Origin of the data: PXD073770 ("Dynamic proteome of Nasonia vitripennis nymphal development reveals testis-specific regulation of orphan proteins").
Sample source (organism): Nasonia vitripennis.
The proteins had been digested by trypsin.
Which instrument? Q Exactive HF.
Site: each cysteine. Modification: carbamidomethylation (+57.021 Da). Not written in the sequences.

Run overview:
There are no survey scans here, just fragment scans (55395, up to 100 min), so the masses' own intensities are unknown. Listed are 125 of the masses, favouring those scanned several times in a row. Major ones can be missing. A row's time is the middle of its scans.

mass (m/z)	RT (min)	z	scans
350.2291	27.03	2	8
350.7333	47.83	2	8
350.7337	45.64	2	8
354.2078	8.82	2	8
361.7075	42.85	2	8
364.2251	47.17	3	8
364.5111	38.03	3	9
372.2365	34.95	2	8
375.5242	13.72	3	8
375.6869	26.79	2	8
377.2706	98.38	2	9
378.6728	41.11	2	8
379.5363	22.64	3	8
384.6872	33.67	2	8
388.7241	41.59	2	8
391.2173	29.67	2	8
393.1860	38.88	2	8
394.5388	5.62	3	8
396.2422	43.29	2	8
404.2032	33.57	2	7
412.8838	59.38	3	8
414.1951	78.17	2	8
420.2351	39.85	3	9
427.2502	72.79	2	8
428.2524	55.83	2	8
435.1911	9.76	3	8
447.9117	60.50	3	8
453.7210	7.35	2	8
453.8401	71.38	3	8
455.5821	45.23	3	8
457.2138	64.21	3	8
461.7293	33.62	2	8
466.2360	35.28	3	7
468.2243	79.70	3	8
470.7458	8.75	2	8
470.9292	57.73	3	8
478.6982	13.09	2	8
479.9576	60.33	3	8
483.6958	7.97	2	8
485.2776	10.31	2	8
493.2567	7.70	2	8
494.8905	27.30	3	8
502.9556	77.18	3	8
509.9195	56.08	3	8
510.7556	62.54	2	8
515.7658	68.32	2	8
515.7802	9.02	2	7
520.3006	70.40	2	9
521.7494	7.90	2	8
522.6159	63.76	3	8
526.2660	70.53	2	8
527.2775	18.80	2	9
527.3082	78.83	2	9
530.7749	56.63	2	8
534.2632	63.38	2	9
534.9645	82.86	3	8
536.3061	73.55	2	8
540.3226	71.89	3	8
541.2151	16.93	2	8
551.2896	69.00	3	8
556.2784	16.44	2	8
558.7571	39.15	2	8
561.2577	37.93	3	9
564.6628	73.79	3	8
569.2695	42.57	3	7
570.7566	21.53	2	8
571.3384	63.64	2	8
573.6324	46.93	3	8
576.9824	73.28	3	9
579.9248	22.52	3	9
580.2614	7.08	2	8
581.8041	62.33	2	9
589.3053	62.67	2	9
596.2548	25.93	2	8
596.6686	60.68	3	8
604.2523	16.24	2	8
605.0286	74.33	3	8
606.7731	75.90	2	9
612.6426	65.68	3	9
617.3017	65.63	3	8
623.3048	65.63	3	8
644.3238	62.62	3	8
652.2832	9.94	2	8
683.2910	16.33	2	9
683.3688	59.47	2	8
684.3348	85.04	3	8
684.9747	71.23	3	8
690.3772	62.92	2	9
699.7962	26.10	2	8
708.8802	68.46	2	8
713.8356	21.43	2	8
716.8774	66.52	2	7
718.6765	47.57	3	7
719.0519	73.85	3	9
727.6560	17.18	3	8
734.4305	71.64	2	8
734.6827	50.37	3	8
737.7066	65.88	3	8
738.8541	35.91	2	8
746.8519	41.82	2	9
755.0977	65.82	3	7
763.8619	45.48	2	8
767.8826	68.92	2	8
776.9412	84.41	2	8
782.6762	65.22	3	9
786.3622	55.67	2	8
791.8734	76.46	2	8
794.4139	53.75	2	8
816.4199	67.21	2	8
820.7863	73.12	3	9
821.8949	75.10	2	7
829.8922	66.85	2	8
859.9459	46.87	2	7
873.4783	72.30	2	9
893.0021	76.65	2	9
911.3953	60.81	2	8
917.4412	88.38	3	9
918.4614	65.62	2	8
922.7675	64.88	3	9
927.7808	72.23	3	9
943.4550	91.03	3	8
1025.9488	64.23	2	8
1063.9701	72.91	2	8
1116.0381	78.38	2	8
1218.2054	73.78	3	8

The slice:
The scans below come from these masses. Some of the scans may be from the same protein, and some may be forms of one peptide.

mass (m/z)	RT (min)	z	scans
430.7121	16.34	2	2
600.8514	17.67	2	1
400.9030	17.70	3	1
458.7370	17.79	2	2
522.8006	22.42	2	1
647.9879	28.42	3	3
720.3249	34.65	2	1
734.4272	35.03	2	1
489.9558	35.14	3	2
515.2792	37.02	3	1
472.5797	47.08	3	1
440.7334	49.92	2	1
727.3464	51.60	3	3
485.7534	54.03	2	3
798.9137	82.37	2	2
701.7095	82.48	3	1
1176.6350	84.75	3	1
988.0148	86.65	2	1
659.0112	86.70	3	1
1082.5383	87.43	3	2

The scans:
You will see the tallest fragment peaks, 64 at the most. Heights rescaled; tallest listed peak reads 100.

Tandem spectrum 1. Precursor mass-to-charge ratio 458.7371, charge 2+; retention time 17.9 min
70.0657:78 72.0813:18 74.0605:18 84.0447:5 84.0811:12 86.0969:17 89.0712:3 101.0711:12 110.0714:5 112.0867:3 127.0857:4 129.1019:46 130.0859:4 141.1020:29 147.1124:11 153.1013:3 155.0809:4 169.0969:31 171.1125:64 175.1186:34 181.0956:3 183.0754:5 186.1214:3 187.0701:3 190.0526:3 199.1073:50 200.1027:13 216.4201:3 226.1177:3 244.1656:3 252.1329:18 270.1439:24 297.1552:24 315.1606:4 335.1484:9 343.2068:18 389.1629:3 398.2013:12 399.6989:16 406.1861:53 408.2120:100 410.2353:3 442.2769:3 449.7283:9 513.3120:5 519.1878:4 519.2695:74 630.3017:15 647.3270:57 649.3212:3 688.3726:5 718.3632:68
Likeliest peptide: TPAQIACR (prob. 0.99)
Labelled peaks: y1 at 175.1186, y2 at 335.1484, y3 at 406.1861, y4 at 519.2695, y5 at 647.3270, y6 at 718.3632, y7++ at 408.2120, b2 at 199.1073, b3 at 270.1439, b4 at 398.2013, y3-NH3 at 389.1629, y5-NH3 at 630.3017, y7-NH3++ at 399.6989, b2-H2O at 181.0956, b3-H2O at 252.1329, a1 at 74.0605, a2 at 171.1125, parent-H2O++ at 449.7283, int. PA-CO at 141.1020, int. PA at 169.0969, int. AQ at 200.1027, int. PAQ at 297.1552, int. PAQI at 410.2353, imm(P) at 70.0657, imm(Q-NH3) at 84.0447, imm(L/I) at 86.0969, imm(Q) at 101.0711, imm(R-NH3) at 112.0867

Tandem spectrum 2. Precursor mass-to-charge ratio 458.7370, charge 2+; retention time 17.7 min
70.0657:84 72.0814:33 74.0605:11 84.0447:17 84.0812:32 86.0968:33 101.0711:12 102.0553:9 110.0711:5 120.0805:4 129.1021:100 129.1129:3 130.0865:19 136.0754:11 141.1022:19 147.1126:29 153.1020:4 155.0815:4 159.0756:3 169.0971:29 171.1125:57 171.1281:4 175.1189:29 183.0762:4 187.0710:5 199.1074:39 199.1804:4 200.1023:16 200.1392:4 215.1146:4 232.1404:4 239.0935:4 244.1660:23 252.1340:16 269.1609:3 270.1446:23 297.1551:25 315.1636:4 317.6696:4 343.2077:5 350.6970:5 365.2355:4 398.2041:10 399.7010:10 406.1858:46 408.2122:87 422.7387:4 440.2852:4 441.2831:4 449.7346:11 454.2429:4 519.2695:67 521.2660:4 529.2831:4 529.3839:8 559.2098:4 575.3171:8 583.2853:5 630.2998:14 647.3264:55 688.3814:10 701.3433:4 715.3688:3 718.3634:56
The same precursor as scan 1 and at about the same time. The peaks in common include scan 1's b3, b4, y1, y3, y4, y5, y6 and y7++.
Likeliest peptide: TPAQIACR (prob. 0.99)
Labelled peaks: y1 at 175.1189, y3 at 406.1858, y4 at 519.2695, y5 at 647.3264, y6 at 718.3634, y7++ at 408.2122, b2 at 199.1074, b3 at 270.1446, b4 at 398.2041, y5-NH3 at 630.2998, y6-NH3 at 701.3433, y7-NH3++ at 399.7010, b3-H2O at 252.1340, a1 at 74.0605, a2 at 171.1125, parent-H2O++ at 449.7346, int. PA-CO at 141.1022, int. PA at 169.0971, int. AQ at 200.1023, int. PAQ at 297.1551, imm(P) at 70.0657, imm(Q-NH3) at 84.0447, imm(L/I) at 86.0968, imm(Q) at 101.0711, imm(R) at 129.1129

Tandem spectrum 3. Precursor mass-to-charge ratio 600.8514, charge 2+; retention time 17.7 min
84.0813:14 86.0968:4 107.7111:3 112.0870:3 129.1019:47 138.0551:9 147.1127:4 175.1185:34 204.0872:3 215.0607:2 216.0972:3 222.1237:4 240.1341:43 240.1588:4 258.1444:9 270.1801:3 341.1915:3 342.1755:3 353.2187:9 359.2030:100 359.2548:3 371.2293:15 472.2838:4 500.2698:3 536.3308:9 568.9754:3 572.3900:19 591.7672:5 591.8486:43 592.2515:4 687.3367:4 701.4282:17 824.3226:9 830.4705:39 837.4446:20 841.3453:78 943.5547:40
Likeliest peptide: EKIEEGVIKR (prob. 0.99)
Labelled peaks: y1 at 175.1185, y5 at 572.3900, y6 at 701.4282, y7 at 830.4705, y8 at 943.5547, y8++ at 472.2838, y9++ at 536.3308, b2 at 258.1444, b3 at 371.2293, b4 at 500.2698, b2-H2O at 240.1341, b3-H2O at 353.2187, parent-H2O++ at 591.8486, int. GVI at 270.1801, imm(K-NH3) at 84.0813, imm(L/I) at 86.0968, imm(R-NH3) at 112.0870

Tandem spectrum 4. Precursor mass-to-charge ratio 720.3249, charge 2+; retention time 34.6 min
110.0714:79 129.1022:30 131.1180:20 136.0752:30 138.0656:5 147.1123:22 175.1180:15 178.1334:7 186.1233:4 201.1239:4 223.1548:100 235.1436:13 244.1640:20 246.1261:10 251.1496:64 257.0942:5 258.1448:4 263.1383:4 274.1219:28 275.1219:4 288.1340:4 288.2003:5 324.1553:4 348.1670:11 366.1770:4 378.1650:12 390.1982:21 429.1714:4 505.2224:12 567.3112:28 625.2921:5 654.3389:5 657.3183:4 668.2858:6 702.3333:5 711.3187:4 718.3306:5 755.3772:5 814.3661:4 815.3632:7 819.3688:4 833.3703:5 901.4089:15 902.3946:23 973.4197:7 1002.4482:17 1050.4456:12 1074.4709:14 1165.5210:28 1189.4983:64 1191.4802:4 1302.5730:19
Likeliest peptide: HIDTASFYDNEK (prob. 0.99)
Labelled peaks: y1 at 147.1123, y3 at 390.1982, y4 at 505.2224, y5 at 668.2858, y6 at 815.3632, y7 at 902.3946, y8 at 973.4197, y9 at 1074.4709, y10 at 1189.4983, y11 at 1302.5730, b2 at 251.1496, b3 at 366.1770, b6 at 625.2921, b9 at 1050.4456, y1-H2O at 129.1022, y2-H2O at 258.1448, b3-H2O at 348.1670, a2 at 223.1548, parent-H2O++ at 711.3187, imm(H) at 110.0714, imm(Y) at 136.0752

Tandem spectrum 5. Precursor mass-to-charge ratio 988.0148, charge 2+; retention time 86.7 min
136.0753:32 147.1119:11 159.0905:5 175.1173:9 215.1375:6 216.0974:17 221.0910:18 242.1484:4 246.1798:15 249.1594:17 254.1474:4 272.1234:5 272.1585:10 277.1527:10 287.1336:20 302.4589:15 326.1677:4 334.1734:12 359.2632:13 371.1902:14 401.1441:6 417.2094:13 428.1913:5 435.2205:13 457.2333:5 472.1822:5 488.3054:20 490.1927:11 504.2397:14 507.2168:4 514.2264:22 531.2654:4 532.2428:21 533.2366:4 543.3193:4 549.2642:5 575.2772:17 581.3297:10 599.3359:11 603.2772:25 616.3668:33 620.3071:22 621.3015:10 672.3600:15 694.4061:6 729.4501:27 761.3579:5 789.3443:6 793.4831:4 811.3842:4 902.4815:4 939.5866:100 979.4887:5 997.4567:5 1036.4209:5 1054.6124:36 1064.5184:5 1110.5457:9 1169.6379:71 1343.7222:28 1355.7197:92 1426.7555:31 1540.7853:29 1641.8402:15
Likeliest peptide: YGITNAWDDPIIQELVK (prob. 0.99)
Labelled peaks: y1 at 147.1119, y2 at 246.1798, y3 at 359.2632, y4 at 488.3054, y5 at 616.3668, y6 at 729.4501, y8 at 939.5866, y9 at 1054.6124, y10 at 1169.6379, y11 at 1355.7197, y12 at 1426.7555, y13 at 1540.7853, y14 at 1641.8402, b2 at 221.0910, b3 at 334.1734, b4 at 435.2205, b5 at 549.2642, b6 at 620.3071, b9 at 1036.4209, y5-NH3 at 599.3359, b4-H2O at 417.2094, b5-NH3 at 532.2428, b6-NH3 at 603.2772, b7-NH3 at 789.3443, parent-NH3++ at 979.4887, int. IT at 215.1375, int. TN at 216.0974, int. IQ at 242.1484, int. GIT-H2O at 254.1474, int. GIT at 272.1585, int. TNA at 287.1336, int. DPI at 326.1677, int. IQE at 371.1902, int. PIIQE at 581.3297, int. PIIQEL at 694.4061, imm(Y) at 136.0753, imm(W) at 159.0905

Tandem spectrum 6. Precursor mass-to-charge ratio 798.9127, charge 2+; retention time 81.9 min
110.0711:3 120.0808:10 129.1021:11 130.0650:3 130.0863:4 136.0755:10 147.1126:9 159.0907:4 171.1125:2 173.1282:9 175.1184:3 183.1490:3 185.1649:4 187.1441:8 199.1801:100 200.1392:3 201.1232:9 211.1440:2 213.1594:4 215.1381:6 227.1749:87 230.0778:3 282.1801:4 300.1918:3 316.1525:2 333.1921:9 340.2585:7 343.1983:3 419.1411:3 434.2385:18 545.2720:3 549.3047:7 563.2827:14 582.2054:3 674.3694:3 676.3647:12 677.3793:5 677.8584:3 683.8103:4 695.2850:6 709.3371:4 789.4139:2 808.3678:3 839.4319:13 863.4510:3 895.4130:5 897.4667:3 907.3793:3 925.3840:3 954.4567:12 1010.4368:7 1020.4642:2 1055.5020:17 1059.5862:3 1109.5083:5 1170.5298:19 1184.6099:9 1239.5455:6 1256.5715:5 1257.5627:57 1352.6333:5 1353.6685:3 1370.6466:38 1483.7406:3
Likeliest peptide: LLLSDTDYLETWK (prob. 0.99)
Labelled peaks: y1 at 147.1126, y2 at 333.1921, y3 at 434.2385, y4 at 563.2827, y5 at 676.3647, y6 at 839.4319, y7 at 954.4567, y8 at 1055.5020, y9 at 1170.5298, y10 at 1257.5627, y11 at 1370.6466, y12 at 1483.7406, b2 at 227.1749, b3 at 340.2585, y1-H2O at 129.1021, y1-NH3 at 130.0863, y4-H2O at 545.2720, y10-H2O at 1239.5455, y11-H2O at 1352.6333, a2 at 199.1801, int. LS-CO at 173.1282, int. LS at 201.1232, int. LSD at 316.1525, int. SDTD at 419.1411, imm(Y) at 136.0755, imm(W) at 159.0907
Probable second peptide in the scan: TIQFVDWCPTGFK [z=2] - b2 at 215.1381, b3 at 343.1983, y5 at 549.3047, y6 at 709.3371, y7 at 895.4130, y8 at 1010.4368, y9 at 1109.5083, y10 at 1256.5715

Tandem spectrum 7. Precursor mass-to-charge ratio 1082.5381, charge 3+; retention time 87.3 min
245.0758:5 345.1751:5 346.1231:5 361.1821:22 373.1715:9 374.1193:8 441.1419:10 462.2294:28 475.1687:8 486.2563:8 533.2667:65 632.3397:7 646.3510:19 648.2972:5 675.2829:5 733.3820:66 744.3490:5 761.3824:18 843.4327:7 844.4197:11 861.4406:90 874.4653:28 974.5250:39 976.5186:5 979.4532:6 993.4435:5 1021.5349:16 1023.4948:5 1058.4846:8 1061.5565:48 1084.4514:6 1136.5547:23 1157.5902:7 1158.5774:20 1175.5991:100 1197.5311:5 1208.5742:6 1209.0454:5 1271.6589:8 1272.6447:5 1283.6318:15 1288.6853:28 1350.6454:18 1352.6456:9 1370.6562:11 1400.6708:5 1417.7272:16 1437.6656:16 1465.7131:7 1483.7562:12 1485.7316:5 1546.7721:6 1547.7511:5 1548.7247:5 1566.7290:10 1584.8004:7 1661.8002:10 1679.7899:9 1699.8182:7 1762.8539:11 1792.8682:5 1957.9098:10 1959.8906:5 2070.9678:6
Likeliest peptide: IKENFEIFDFSLTDEEINSIQSIATGER (prob. 0.99)
Labelled peaks: y3 at 361.1821, y4 at 462.2294, y5 at 533.2667, y6 at 646.3510, y7 at 733.3820, y8 at 861.4406, y9 at 974.5250, y10 at 1061.5565, y11 at 1175.5991, y12 at 1288.6853, y13 at 1417.7272, y14 at 1546.7721, y15 at 1661.8002, y16 at 1762.8539, b5 at 632.3397, b6 at 761.3824, b7 at 874.4653, b8 at 1021.5349, b9 at 1136.5547, b10 at 1283.6318, b11 at 1370.6562, b12 at 1483.7562, b13 at 1584.8004, b14 at 1699.8182, b16 at 1957.9098, b16++ at 979.4532, y8-H2O at 843.4327, y8-NH3 at 844.4197, y11-H2O at 1157.5902, y11-NH3 at 1158.5774, y12-NH3 at 1271.6589, b6-NH3 at 744.3490, b11-H2O at 1352.6456, int. DE at 245.0758, int. TDE at 346.1231, int. DEE at 374.1193, int. TDEE at 475.1687

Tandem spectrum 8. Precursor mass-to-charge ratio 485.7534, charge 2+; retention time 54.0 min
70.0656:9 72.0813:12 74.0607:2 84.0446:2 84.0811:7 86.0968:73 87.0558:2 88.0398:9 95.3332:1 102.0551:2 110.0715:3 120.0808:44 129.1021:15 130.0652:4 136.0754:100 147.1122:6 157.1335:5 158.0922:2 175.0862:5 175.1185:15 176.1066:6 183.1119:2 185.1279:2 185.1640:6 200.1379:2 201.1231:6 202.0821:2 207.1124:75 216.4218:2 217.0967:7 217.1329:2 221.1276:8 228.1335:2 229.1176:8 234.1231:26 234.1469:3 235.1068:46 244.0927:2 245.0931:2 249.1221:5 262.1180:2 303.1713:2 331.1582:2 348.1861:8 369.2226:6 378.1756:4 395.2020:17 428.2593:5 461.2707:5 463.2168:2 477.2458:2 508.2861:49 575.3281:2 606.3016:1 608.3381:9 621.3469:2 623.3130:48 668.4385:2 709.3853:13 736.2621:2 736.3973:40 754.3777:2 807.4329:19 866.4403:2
Likeliest peptide: YAIDIGYR (prob. 0.99)
Labelled peaks: y1 at 175.1185, y3 at 395.2020, y4 at 508.2861, y5 at 623.3130, y6 at 736.3973, y7 at 807.4329, b2 at 235.1068, b4 at 463.2168, y1-NH3 at 158.0922, y3-NH3 at 378.1756, b2-H2O at 217.0967, a2 at 207.1124, int. AI-CO at 157.1335, int. AI at 185.1279, int. ID-CO at 201.1231, int. ID at 229.1176, imm(L/I) at 86.0968, imm(D) at 88.0398, imm(Y) at 136.0754

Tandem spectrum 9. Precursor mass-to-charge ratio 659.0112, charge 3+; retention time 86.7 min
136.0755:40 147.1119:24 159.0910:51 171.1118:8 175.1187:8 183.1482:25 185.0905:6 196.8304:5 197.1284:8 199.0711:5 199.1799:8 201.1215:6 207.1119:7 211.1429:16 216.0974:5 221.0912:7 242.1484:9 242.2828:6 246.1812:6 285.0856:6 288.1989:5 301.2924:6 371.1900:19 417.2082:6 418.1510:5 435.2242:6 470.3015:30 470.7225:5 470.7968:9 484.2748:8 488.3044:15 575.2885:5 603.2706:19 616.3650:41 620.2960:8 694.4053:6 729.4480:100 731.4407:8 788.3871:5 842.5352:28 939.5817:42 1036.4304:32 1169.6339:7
Same neutral mass as scan 5, in a different charge state and at about the same time. Recurring here: that scan's b9, y1, y2, y4, y5, y6, y8 and y10.
Likeliest peptide: YGITNAWDDPIIQELVK (prob. 0.99)
Labelled peaks: y1 at 147.1119, y2 at 246.1812, y4 at 488.3044, y5 at 616.3650, y6 at 729.4480, y7 at 842.5352, y8 at 939.5817, y8++ at 470.3015, y10 at 1169.6339, b2 at 221.0912, b4 at 435.2242, b6 at 620.2960, b9 at 1036.4304, b4-H2O at 417.2082, b6-NH3 at 603.2706, int. GI at 171.1118, int. PI-CO at 183.1482, int. PI at 211.1429, int. TN at 216.0974, int. IQ at 242.1484, int. IQE at 371.1900, int. IIQE at 484.2748, imm(Y) at 136.0755, imm(W) at 159.0910

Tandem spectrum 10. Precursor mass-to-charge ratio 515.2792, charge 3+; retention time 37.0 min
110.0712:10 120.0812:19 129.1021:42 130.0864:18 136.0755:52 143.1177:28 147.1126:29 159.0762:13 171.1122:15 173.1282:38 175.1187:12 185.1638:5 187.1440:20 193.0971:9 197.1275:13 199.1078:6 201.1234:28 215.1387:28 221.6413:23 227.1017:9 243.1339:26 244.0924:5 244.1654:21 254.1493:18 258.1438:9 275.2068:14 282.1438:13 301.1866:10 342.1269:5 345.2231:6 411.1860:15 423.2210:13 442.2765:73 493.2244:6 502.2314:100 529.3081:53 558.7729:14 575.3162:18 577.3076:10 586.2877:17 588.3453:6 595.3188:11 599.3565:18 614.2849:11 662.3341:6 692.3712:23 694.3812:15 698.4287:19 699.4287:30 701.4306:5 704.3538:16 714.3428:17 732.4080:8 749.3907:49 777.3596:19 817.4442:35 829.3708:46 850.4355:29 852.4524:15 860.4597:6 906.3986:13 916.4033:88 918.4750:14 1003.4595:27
Likeliest peptide: KHDITVTGYSPLGR (prob. 0.99)
Labelled peaks: y1 at 175.1187, y3 at 345.2231, y4 at 442.2765, y4++ at 221.6413, y5 at 529.3081, y6 at 692.3712, y7 at 749.3907, y8 at 850.4355, b5 at 595.3188, b6 at 694.3812, b8 at 852.4524, b5-H2O at 577.3076, int. VTG at 258.1438, imm(H) at 110.0712, imm(Y) at 136.0755

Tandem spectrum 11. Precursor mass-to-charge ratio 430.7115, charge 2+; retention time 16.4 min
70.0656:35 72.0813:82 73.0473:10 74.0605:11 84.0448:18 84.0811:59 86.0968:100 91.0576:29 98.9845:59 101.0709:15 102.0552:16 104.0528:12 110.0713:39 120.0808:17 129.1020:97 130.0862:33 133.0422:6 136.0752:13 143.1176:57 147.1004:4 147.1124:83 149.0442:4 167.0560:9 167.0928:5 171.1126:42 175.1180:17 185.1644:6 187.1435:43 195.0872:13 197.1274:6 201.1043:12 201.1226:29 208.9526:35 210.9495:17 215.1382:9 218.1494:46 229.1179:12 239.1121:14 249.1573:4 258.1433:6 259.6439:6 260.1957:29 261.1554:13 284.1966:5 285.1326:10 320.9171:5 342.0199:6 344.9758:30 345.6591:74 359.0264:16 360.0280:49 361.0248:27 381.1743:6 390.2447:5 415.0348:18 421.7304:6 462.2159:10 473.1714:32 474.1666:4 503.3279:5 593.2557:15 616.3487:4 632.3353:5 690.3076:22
Likeliest peptide: VAPMEDAK (prob. 0.99)
Labelled peaks: y1 at 147.1124, y2 at 218.1494, y4 at 462.2159, y5 at 593.2557, y6 at 690.3076, y6++ at 345.6591, y7++ at 381.1743, b2 at 171.1126, y1-H2O at 129.1020, y1-NH3 at 130.0862, y2-NH3 at 201.1226, a2 at 143.1176, int. PMED at 473.1714, imm(P) at 70.0656, imm(V) at 72.0813, imm(E-H2O) at 84.0448, imm(K-NH3) at 84.0811, imm(E) at 102.0552, imm(M) at 104.0528

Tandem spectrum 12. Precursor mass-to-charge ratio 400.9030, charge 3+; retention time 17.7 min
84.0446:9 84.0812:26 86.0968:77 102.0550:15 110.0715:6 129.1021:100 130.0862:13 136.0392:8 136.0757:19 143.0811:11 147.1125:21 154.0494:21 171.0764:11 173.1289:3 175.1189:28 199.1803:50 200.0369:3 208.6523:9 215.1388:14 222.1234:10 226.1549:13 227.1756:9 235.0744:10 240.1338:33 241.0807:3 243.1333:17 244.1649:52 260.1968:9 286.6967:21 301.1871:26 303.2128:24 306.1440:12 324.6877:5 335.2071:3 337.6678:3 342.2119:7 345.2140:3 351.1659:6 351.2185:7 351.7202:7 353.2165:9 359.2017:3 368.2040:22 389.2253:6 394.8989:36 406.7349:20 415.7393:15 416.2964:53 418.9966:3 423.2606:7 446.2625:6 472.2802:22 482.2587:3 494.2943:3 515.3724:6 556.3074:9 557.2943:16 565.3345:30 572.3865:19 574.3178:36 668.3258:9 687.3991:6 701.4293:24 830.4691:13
The same neutral mass as scan 3, at another charge and at about the same time. The peaks in common include scan 3's y1, y5, y6, y7 and y8++.
Likeliest peptide: EKIEEGVIKR (prob. 0.99)
Labelled peaks: y1 at 175.1189, y2 at 303.2128, y3 at 416.2964, y3++ at 208.6523, y5 at 572.3865, y5++ at 286.6967, y6 at 701.4293, y6++ at 351.2185, y7 at 830.4691, y7++ at 415.7393, y8++ at 472.2802, y6-H2O++ at 342.2119, y7-H2O++ at 406.7349, b2-H2O at 240.1338, b3-H2O at 353.2165, b4-H2O at 482.2587, b6-H2O at 668.3258, a1 at 102.0550, parent-H2O+++ at 394.8989, int. IE-CO at 215.1388, int. IE at 243.1333, imm(E-H2O) at 84.0446, imm(K-NH3) at 84.0812, imm(L/I) at 86.0968
Probable second peptide in the scan: LIQTTPK [z=2] - y1 at 147.1125, b2 at 227.1756, y2 at 244.1649, y3 at 345.2140, y4 at 446.2625, y5 at 574.3178, y6 at 687.3991

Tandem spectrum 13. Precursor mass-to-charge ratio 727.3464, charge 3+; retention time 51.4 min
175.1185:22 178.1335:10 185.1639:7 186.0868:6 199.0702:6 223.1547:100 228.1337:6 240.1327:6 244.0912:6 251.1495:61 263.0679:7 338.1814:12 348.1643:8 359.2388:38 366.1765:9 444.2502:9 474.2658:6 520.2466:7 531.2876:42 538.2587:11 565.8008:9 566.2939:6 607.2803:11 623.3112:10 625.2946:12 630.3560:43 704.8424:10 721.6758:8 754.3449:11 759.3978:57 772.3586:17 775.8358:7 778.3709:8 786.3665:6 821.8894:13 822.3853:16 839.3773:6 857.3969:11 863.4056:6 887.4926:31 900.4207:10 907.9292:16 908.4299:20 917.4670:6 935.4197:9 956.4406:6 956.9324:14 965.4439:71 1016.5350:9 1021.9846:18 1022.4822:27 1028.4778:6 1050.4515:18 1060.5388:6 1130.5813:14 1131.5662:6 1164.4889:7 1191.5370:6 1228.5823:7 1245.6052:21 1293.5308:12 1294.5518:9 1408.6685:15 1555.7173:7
Compared with scan 4, the neutral mass is about 740.38 Da heavier. The peaks in common include that scan's b2, b3, b6 and b9. Moved by the same mass: that scan's y1 to 887.4926 (y8 here), y3 to 1130.5813 (y10 here), y4 to 1245.6052 (y11 here), y5 to 1408.6685 (y12 here).
Likeliest peptide: HIDTASFYDNEKEVGDAIR (prob. 0.99)
Labelled peaks: y1 at 175.1185, y3 at 359.2388, y4 at 474.2658, y5 at 531.2876, y6 at 630.3560, y7 at 759.3978, y8 at 887.4926, y8++ at 444.2502, y9 at 1016.5350, y10 at 1130.5813, y11 at 1245.6052, y11++ at 623.3112, y12 at 1408.6685, y12++ at 704.8424, y13++ at 778.3709, y14++ at 821.8894, y16++ at 907.9292, y17++ at 965.4439, y18++ at 1021.9846, b2 at 251.1495, b3 at 366.1765, b5 at 538.2587, b6 at 625.2946, b7 at 772.3586, b8 at 935.4197, b9 at 1050.4515, b10 at 1164.4889, b11 at 1293.5308, b13++ at 775.8358, y11-NH3 at 1228.5823, y17-H2O++ at 956.4406, y17-NH3++ at 956.9324, b3-H2O at 348.1643, b5-H2O at 520.2466, b6-H2O at 607.2803, b7-H2O at 754.3449, a2 at 223.1547, a3 at 338.1814, parent-NH3+++ at 721.6758, int. NE at 244.0912, y14++ iso1 at 822.3853, y16++ iso1 at 908.4299, y18++ iso1 at 1022.4822

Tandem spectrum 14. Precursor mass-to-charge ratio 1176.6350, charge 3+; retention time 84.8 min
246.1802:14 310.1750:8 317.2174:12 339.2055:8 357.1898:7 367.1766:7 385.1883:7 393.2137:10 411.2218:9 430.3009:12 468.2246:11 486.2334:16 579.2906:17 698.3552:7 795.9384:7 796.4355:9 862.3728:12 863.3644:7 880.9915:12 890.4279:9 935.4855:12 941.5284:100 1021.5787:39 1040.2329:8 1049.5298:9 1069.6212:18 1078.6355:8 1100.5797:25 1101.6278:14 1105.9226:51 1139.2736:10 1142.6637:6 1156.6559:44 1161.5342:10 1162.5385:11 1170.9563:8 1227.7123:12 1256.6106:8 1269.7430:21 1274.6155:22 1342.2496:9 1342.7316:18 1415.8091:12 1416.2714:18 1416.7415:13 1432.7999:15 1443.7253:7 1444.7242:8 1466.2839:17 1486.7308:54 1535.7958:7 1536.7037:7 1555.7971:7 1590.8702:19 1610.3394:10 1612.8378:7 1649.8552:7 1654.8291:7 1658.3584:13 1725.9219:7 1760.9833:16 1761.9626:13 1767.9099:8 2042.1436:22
Likeliest peptide: (+42.01)-AVPTWTFNDGNKIPAIGLGTYLSKPGEVEIAVK (prob. 0.99)
Labelled peaks: y2 at 246.1802, y3 at 317.2174, y4 at 430.3009, y9 at 941.5284, y10 at 1069.6212, y11 at 1156.6559, y12 at 1269.7430, y13 at 1432.7999, y15 at 1590.8702, y15++ at 795.9384, y17 at 1760.9833, y17++ at 880.9915, y20 at 2042.1436, y20++ at 1021.5787, y24++ at 1227.7123, y26++ at 1342.2496, y28++ at 1466.2839, y31+++ at 1105.9226, b3 at 310.1750, b4 at 411.2218, b6 at 698.3552, b13 at 1486.7308, b15 at 1654.8291, b16 at 1767.9099, y31-NH3++ at 1649.8552, b4-H2O at 393.2137, b5-H2O at 579.2906, parent-NH3+++ at 1170.9563, int. PTW-H2O at 367.1766, int. PTW at 385.1883, int. PTWT at 486.2334, y15++ iso1 at 796.4355

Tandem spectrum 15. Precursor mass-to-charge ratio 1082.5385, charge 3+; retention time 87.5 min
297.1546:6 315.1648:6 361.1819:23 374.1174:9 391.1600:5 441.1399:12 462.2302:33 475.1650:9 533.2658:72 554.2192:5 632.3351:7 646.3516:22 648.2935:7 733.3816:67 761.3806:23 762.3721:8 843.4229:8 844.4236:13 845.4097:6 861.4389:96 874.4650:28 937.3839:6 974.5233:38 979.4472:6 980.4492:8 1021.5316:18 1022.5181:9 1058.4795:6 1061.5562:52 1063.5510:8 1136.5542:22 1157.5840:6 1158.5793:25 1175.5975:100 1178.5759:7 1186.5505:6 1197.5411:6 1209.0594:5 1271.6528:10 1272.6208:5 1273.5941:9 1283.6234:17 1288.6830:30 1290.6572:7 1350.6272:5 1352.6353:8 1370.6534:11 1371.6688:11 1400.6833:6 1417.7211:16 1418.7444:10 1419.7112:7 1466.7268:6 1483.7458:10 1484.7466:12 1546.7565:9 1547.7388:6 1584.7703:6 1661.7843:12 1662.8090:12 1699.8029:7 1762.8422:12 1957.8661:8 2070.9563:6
Same precursor as scan 7 and at about the same time. Shared peaks include that scan's y9, y10, y11, y12, y13, y14, y15 and y16.
Likeliest peptide: IKENFEIFDFSLTDEEINSIQSIATGER (prob. 0.99)
Labelled peaks: y3 at 361.1819, y4 at 462.2302, y5 at 533.2658, y6 at 646.3516, y7 at 733.3816, y8 at 861.4389, y9 at 974.5233, y10 at 1061.5562, y11 at 1175.5975, y12 at 1288.6830, y13 at 1417.7211, y14 at 1546.7565, y15 at 1661.7843, y16 at 1762.8422, y21++ at 1186.5505, b5 at 632.3351, b6 at 761.3806, b7 at 874.4650, b8 at 1021.5316, b9 at 1136.5542, b10 at 1283.6234, b11 at 1370.6534, b12 at 1483.7458, b13 at 1584.7703, b14 at 1699.8029, b16++ at 979.4472, y6-NH3++ at 315.1648, y8-H2O at 843.4229, y8-NH3 at 844.4236, y11-H2O at 1157.5840, y11-NH3 at 1158.5793, y12-NH3 at 1271.6528, y13-NH3 at 1400.6833, b11-H2O at 1352.6353, b12-NH3 at 1466.7268, int. DEE at 374.1174, int. ENF at 391.1600, int. TDEE at 475.1650, b12 iso1 at 1484.7466

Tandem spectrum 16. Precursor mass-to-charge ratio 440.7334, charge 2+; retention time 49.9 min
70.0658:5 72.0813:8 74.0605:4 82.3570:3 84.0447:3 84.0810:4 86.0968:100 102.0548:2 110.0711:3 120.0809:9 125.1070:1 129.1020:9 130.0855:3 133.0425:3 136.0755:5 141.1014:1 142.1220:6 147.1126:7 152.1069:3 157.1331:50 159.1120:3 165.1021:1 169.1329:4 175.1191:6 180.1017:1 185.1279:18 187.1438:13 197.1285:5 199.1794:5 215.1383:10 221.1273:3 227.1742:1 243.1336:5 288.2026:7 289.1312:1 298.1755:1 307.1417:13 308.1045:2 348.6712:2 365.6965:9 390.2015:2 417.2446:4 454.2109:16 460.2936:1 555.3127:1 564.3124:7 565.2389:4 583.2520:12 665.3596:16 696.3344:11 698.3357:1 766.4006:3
Likeliest peptide: ALIEFCK (prob. 0.99)
Labelled peaks: y1 at 147.1126, y2 at 307.1417, y3 at 454.2109, y4 at 583.2520, y5 at 696.3344, y5++ at 348.6712, b2 at 185.1279, y1-H2O at 129.1020, y1-NH3 at 130.0855, y2-H2O at 289.1312, y4-H2O at 565.2389, a2 at 157.1331, int. LI-CO at 199.1794, int. LI at 227.1742, int. IE at 243.1336, int. FC at 308.1045, int. IEF at 390.2015, imm(E-H2O) at 84.0447, imm(K-NH3) at 84.0810, imm(L/I) at 86.0968, imm(E) at 102.0548, imm(F) at 120.0809, imm(C(cam)) at 133.0425
Probable second peptide in the scan: LTTFELR [z=2] - y1 at 175.1191, b2 at 215.1383, y2 at 288.2026, y3 at 417.2446, y4 at 564.3124, y5 at 665.3596, y6 at 766.4006

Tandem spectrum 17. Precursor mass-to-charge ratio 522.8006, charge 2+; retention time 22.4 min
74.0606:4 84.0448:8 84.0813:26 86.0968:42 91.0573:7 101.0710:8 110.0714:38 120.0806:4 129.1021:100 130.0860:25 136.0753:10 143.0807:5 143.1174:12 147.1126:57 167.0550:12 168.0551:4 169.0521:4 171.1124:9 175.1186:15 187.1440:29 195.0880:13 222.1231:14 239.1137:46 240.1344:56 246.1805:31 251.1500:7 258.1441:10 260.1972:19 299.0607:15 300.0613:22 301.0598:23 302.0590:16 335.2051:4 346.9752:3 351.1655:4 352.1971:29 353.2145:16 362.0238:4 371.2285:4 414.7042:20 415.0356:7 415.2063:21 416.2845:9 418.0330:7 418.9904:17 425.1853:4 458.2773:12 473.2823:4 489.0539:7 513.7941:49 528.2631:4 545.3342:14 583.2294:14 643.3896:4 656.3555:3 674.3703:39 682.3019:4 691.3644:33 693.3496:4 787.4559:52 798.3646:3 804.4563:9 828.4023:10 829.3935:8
Against scan 12, the neutral mass is about 156.10 Da lighter. Moved by the same mass: that scan's y2 to 147.1126 (y1 here), y3 to 260.1972 (y2 here), y5 to 416.2845 (y4 here), y6 to 545.3342 (y5 here), y7 to 674.3703 (y6 here).
Likeliest peptide: EKIEEGVIK (prob. 0.99)
Labelled peaks: y1 at 147.1126, y2 at 260.1972, y4 at 416.2845, y5 at 545.3342, y6 at 674.3703, y7 at 787.4559, y8++ at 458.2773, b2 at 258.1441, b3 at 371.2285, y1-H2O at 129.1021, y1-NH3 at 130.0860, y6-H2O at 656.3555, b2-H2O at 240.1344, b3-H2O at 353.2145, parent-H2O++ at 513.7941, imm(E-H2O) at 84.0448, imm(K-NH3) at 84.0813, imm(L/I) at 86.0968

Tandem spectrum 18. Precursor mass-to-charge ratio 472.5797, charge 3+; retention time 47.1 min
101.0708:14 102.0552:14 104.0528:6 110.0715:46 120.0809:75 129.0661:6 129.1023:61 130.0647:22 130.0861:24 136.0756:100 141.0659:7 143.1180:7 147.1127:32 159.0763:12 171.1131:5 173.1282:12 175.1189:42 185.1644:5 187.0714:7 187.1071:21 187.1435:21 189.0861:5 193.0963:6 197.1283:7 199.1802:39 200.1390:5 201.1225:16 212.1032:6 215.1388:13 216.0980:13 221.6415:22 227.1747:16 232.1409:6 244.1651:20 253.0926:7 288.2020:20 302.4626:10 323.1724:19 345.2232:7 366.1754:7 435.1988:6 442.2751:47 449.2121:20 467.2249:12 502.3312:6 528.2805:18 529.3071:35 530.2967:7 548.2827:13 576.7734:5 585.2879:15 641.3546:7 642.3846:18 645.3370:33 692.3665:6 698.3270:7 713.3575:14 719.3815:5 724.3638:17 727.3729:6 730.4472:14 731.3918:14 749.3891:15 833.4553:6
Compared with scan 10, this peptide measures about 128.10 Da lighter. The peaks in common include scan 10's y1, y3, y4, y4++, y5, y6 and y7. Moved by the same mass: that scan's b5 to 467.2249 (b4 here), b8 to 724.3638 (b7 here).
Likeliest peptide: HDITVTGYSPLGR (prob. 0.99)
Labelled peaks: y1 at 175.1189, y2 at 232.1409, y3 at 345.2232, y4 at 442.2751, y4++ at 221.6415, y5 at 529.3071, y6 at 692.3665, y7 at 749.3891, b2 at 253.0926, b3 at 366.1754, b4 at 467.2249, b7 at 724.3638, y7-H2O at 731.3918, b4-H2O at 449.2121, b5-H2O at 548.2827, imm(H) at 110.0715, imm(Y) at 136.0756

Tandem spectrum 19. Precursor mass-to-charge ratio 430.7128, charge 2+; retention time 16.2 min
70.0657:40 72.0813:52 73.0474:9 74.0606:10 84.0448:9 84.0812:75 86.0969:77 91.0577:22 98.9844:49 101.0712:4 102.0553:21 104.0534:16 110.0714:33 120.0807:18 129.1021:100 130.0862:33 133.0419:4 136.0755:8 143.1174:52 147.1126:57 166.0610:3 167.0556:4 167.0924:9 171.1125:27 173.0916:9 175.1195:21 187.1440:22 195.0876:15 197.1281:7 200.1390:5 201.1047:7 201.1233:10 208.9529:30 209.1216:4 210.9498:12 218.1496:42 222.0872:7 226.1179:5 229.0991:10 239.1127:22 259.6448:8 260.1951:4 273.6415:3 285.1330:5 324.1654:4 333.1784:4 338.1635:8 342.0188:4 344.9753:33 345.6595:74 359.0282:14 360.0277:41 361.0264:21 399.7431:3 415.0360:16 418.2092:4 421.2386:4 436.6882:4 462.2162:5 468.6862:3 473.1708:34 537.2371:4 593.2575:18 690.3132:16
Same precursor as scan 11 and at about the same time. Recurring here: scan 11's b2, y1, y2, y4, y5, y6 and y6++.
Likeliest peptide: VAPMEDAK (prob. 0.99)
Labelled peaks: y1 at 147.1126, y2 at 218.1496, y3 at 333.1784, y4 at 462.2162, y5 at 593.2575, y6 at 690.3132, y6++ at 345.6595, b2 at 171.1125, y1-H2O at 129.1021, y1-NH3 at 130.0862, y2-H2O at 200.1390, y2-NH3 at 201.1233, a2 at 143.1174, int. PMED at 473.1708, imm(P) at 70.0657, imm(V) at 72.0813, imm(E-H2O) at 84.0448, imm(K-NH3) at 84.0812, imm(E) at 102.0553, imm(M) at 104.0534

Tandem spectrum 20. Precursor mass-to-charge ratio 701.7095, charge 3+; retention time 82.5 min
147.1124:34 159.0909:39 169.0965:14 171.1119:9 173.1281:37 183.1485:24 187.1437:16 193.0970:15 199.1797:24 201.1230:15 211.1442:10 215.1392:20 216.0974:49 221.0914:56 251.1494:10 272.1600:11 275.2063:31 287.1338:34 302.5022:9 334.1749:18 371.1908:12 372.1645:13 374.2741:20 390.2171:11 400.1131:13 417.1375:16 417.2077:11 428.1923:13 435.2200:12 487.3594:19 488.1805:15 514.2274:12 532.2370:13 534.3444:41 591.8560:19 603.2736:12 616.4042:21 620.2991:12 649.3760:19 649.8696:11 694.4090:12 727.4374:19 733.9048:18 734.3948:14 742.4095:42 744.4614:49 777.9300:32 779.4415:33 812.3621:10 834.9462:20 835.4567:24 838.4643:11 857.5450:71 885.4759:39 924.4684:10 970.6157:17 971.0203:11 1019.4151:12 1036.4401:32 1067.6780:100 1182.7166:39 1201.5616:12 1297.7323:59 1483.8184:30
Compared with scan 5, the neutral mass is about 128.09 Da heavier. Recurring here: that scan's b2, b3, b4, b6, b9 and y1. Moved by the same mass: that scan's y2 to 374.2741 (y3 here), y3 to 487.3594 (y4 here), y4 to 616.4042 (y5 here), y5 to 744.4614 (y6 here), y6 to 857.5450 (y7 here).
Likeliest peptide: YGITNAWDDPIIQELVKK (prob. 0.99)
Labelled peaks: y1 at 147.1124, y2 at 275.2063, y3 at 374.2741, y4 at 487.3594, y5 at 616.4042, y6 at 744.4614, y7 at 857.5450, y8 at 970.6157, y9 at 1067.6780, y9++ at 534.3444, y10 at 1182.7166, y10++ at 591.8560, y11 at 1297.7323, y11++ at 649.3760, y12 at 1483.8184, y12++ at 742.4095, y13++ at 777.9300, y14++ at 834.9462, y15++ at 885.4759, b2 at 221.0914, b3 at 334.1749, b4 at 435.2200, b6 at 620.2991, b9 at 1036.4401, y6-NH3 at 727.4374, y12-NH3++ at 733.9048, b4-H2O at 417.2077, b5-NH3 at 532.2370, b6-NH3 at 603.2736, b9-NH3 at 1019.4151, a2 at 193.0970, int. GI at 171.1119, int. PI-CO at 183.1485, int. IT-CO at 187.1437, int. PI at 211.1442, int. IT at 215.1392, int. TN at 216.0974, int. GIT at 272.1600, int. TNA at 287.1338, int. IQE at 371.1908, int. NAW at 372.1645, int. WDD at 417.1375, int. PIIQEL at 694.4090, imm(W) at 159.0909

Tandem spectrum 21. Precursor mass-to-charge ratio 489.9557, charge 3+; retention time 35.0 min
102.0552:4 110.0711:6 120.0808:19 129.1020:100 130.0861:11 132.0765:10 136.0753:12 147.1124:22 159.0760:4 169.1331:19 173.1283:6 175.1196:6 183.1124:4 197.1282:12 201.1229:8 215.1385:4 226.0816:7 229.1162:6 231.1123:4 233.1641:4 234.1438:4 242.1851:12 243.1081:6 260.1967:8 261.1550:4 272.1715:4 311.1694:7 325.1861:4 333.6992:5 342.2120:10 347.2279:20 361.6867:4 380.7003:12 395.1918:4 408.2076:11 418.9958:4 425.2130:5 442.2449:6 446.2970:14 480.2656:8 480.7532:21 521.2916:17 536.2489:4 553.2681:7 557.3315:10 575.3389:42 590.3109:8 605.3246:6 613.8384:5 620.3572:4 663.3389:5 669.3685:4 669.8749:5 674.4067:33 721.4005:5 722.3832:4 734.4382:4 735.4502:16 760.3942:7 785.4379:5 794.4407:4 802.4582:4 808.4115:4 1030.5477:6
Likeliest peptide: IKPVNNQVEVSLK (prob. 0.99)
Labelled peaks: y1 at 147.1124, y2 at 260.1967, y3 at 347.2279, y4 at 446.2970, y5 at 575.3389, y6 at 674.4067, y7 at 802.4582, y9 at 1030.5477, y11++ at 613.8384, b2 at 242.1851, b6++ at 333.6992, b7 at 794.4407, y1-H2O at 129.1020, y1-NH3 at 130.0861, y4-NH3++ at 215.1385, y5-H2O at 557.3315, y7-NH3 at 785.4379, y11-NH3++ at 605.3246, y12-NH3++ at 669.3685, b6-NH3++ at 325.1861, int. PVN at 311.1694, int. PVNN at 425.2130, int. PVNNQ at 553.2681, imm(E) at 102.0552, y12-NH3++ iso1 at 669.8749

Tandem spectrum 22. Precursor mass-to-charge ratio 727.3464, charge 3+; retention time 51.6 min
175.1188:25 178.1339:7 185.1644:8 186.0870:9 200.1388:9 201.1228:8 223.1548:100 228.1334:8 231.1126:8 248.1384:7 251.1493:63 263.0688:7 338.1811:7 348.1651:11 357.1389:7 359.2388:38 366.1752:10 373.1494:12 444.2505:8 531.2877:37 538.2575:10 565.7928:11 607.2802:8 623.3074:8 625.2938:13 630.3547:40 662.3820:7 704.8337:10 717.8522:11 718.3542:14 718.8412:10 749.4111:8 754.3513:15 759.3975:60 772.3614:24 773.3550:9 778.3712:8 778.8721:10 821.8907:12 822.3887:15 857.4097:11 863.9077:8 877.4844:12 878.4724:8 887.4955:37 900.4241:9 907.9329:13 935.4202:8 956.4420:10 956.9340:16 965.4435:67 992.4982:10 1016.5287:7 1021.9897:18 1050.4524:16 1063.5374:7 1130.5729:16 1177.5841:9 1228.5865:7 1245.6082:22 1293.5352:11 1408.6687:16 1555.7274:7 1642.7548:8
The same precursor as scan 13 and at about the same time. The peaks in common include scan 13's y11++, y12, y12++, y13++, y14++, y16++, y17++ and y18++.
Likeliest peptide: HIDTASFYDNEKEVGDAIR (prob. 0.99)
Labelled peaks: y1 at 175.1188, y3 at 359.2388, y5 at 531.2877, y6 at 630.3547, y7 at 759.3975, y8 at 887.4955, y8++ at 444.2505, y9 at 1016.5287, y10 at 1130.5729, y10++ at 565.7928, y11 at 1245.6082, y11++ at 623.3074, y12 at 1408.6687, y12++ at 704.8337, y13 at 1555.7274, y13++ at 778.3712, y14 at 1642.7548, y14++ at 821.8907, y15++ at 857.4097, y16++ at 907.9329, y17++ at 965.4435, y18++ at 1021.9897, b2 at 251.1493, b3 at 366.1752, b5 at 538.2575, b6 at 625.2938, b7 at 772.3614, b8 at 935.4202, b9 at 1050.4524, b11 at 1293.5352, y11-NH3 at 1228.5865, y17-H2O++ at 956.4420, y17-NH3++ at 956.9340, b3-H2O at 348.1651, b6-H2O at 607.2802, b7-H2O at 754.3513, a2 at 223.1548, a3 at 338.1811, y13++ iso1 at 778.8721, y14++ iso1 at 822.3887

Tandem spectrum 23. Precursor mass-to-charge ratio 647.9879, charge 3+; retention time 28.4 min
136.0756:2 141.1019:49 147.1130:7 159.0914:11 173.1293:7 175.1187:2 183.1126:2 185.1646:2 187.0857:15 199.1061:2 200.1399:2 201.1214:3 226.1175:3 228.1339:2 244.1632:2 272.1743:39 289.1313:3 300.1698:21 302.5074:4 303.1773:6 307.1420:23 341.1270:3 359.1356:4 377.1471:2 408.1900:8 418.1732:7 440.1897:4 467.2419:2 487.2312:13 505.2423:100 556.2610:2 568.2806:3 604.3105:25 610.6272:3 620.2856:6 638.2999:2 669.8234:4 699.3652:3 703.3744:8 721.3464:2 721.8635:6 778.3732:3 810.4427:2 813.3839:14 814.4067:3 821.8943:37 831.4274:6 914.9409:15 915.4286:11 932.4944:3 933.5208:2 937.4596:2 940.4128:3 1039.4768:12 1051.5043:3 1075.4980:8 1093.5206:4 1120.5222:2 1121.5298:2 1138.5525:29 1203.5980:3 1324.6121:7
Likeliest peptide: LWSNTHKEDQVVPTCK (prob. 0.99)
Labelled peaks: y1 at 147.1130, y2 at 307.1420, y3 at 408.1900, y4 at 505.2423, y5 at 604.3105, y6 at 703.3744, y7 at 831.4274, y9 at 1075.4980, y10 at 1203.5980, y13++ at 778.3732, y14++ at 821.8943, y15++ at 914.9409, b2 at 300.1698, b9++ at 556.2610, b10++ at 620.2856, b11++ at 669.8234, y2-H2O at 289.1313, y4-H2O at 487.2312, y7-NH3 at 814.4067, y14-NH3++ at 813.3839, a2 at 272.1743, int. PT at 199.1061, int. QV-CO at 200.1399, int. QV at 228.1339, int. PTC-H2O at 341.1270, int. PTC at 359.1356, int. SNTH at 440.1897, imm(W) at 159.0914

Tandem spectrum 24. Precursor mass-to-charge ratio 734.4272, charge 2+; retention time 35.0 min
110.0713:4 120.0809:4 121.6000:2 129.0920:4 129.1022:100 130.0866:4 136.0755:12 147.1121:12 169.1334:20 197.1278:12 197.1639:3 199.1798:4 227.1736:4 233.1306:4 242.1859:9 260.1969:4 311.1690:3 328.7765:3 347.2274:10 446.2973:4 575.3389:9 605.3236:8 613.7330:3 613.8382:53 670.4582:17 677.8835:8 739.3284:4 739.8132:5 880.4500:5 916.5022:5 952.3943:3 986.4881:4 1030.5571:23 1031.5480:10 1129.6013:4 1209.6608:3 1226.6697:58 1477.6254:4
The same neutral mass as scan 21, in a different charge state and at about the same time. Recurring here: scan 21's b2, y1, y2, y3, y4, y5, y9 and y11++.
Likeliest peptide: IKPVNNQVEVSLK (prob. 0.99)
Labelled peaks: y1 at 147.1121, y2 at 260.1969, y3 at 347.2274, y4 at 446.2973, y5 at 575.3389, y8 at 916.5022, y9 at 1030.5571, y10 at 1129.6013, y11 at 1226.6697, y11++ at 613.8382, y12++ at 677.8835, b2 at 242.1859, y1-H2O at 129.1022, y1-NH3 at 130.0866, y11-NH3 at 1209.6608, y11-NH3++ at 605.3236, int. PV-CO at 169.1334, int. PV at 197.1278, int. PVN at 311.1690

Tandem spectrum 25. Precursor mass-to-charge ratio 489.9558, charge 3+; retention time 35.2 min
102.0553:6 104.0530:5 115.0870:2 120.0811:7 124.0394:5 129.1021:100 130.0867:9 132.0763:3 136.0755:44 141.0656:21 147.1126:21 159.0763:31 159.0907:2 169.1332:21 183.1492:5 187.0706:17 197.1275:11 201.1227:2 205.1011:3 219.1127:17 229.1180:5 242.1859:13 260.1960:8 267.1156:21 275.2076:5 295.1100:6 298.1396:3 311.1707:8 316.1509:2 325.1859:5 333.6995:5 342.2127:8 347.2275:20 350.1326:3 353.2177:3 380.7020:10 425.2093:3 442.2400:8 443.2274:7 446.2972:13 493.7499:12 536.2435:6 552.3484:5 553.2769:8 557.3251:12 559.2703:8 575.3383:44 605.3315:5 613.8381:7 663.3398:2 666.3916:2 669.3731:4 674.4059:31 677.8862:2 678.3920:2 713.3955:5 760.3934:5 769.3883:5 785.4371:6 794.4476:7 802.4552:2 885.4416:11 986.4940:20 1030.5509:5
Same precursor as scan 21 and at about the same time. Recurring here: scan 21's y1, y2, y3, y4, y5, y6, y9 and y11++.
Likeliest peptide: IKPVNNQVEVSLK (prob. 0.99)
Labelled peaks: y1 at 147.1126, y2 at 260.1960, y3 at 347.2275, y4 at 446.2972, y5 at 575.3383, y6 at 674.4059, y9 at 1030.5509, y11++ at 613.8381, y12++ at 677.8862, b2 at 242.1859, b5 at 552.3484, b6 at 666.3916, b6++ at 333.6995, b7 at 794.4476, y1-H2O at 129.1021, y1-NH3 at 130.0867, y5-H2O at 557.3251, y7-NH3 at 785.4371, y11-NH3++ at 605.3315, y12-NH3++ at 669.3731, b6-NH3++ at 325.1859, int. EVS-H2O at 298.1396, int. PVN at 311.1707, int. EVS at 316.1509, imm(E) at 102.0553, y12++ iso1 at 678.3920
Probable second peptide in the scan: GEYMTGDQFYKK [z=3] - b2 at 187.0706, y2 at 275.2076, b3 at 350.1326, y5 at 713.3955, y7 at 885.4416, y8 at 986.4940

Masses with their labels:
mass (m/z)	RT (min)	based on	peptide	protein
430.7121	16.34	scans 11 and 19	VAPMEDAK	NADP-dependent oxidoreductase domain-containing protein (A0A7M7GH43)
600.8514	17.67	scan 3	EKIEEGVIKR	NADP-dependent oxidoreductase domain-containing protein (A0A7M7GH43)
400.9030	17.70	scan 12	EKIEEGVIKR	NADP-dependent oxidoreductase domain-containing protein (A0A7M7GH43)
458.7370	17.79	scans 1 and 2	TPAQIACR	NADP-dependent oxidoreductase domain-containing protein (A0A7M7GH43)
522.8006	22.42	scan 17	EKIEEGVIK	NADP-dependent oxidoreductase domain-containing protein (A0A7M7GH43)
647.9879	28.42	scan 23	LWSNTHKEDQVVPTCK	NADP-dependent oxidoreductase domain-containing protein (A0A7M7GH43)
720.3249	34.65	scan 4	HIDTASFYDNEK	NADP-dependent oxidoreductase domain-containing protein (A0A7M7GH43)
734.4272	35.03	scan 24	IKPVNNQVEVSLK	NADP-dependent oxidoreductase domain-containing protein (A0A7M7GH43)
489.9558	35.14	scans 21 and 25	IKPVNNQVEVSLK	NADP-dependent oxidoreductase domain-containing protein (A0A7M7GH43)
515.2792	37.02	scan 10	KHDITVTGYSPLGR	NADP-dependent oxidoreductase domain-containing protein (A0A7M7GH43)
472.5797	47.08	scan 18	HDITVTGYSPLGR	NADP-dependent oxidoreductase domain-containing protein (A0A7M7GH43)
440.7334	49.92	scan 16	ALIEFCK	NADP-dependent oxidoreductase domain-containing protein (A0A7M7GH43)
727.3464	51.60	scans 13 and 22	HIDTASFYDNEKEVGDAIR	NADP-dependent oxidoreductase domain-containing protein (A0A7M7GH43)
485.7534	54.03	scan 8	YAIDIGYR	NADP-dependent oxidoreductase domain-containing protein (A0A7M7GH43)
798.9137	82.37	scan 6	LLLSDTDYLETWK	NADP-dependent oxidoreductase domain-containing protein (A0A7M7GH43)
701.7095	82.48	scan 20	YGITNAWDDPIIQELVKK	NADP-dependent oxidoreductase domain-containing protein (A0A7M7GH43)
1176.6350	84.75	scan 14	(+42.01)-AVPTWTFNDGNKIPAIGLGTYLSKPGEVEIAVK	NADP-dependent oxidoreductase domain-containing protein (A0A7M7GH43)
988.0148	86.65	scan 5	YGITNAWDDPIIQELVK	NADP-dependent oxidoreductase domain-containing protein (A0A7M7GH43)
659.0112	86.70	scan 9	YGITNAWDDPIIQELVK	NADP-dependent oxidoreductase domain-containing protein (A0A7M7GH43)
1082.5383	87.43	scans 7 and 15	IKENFEIFDFSLTDEEINSIQSIATGER	NADP-dependent oxidoreductase domain-containing protein (A0A7M7GH43)

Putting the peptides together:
- Scans 1, 2, 3, 4, 5, 6, 7, 8, 9, 10, 11, 12, 13, 14, 15, 16, 17, 18, 19, 20, 21, 22, 23, 24 and 25: 17 peptides of NADP-dependent oxidoreductase domain-containing protein (A0A7M7GH43). These scans cover residues 2-71, 80-95, 132-144, 177-189, 194-214, 219-236, 240-247 and 266-301 of its 312 residues.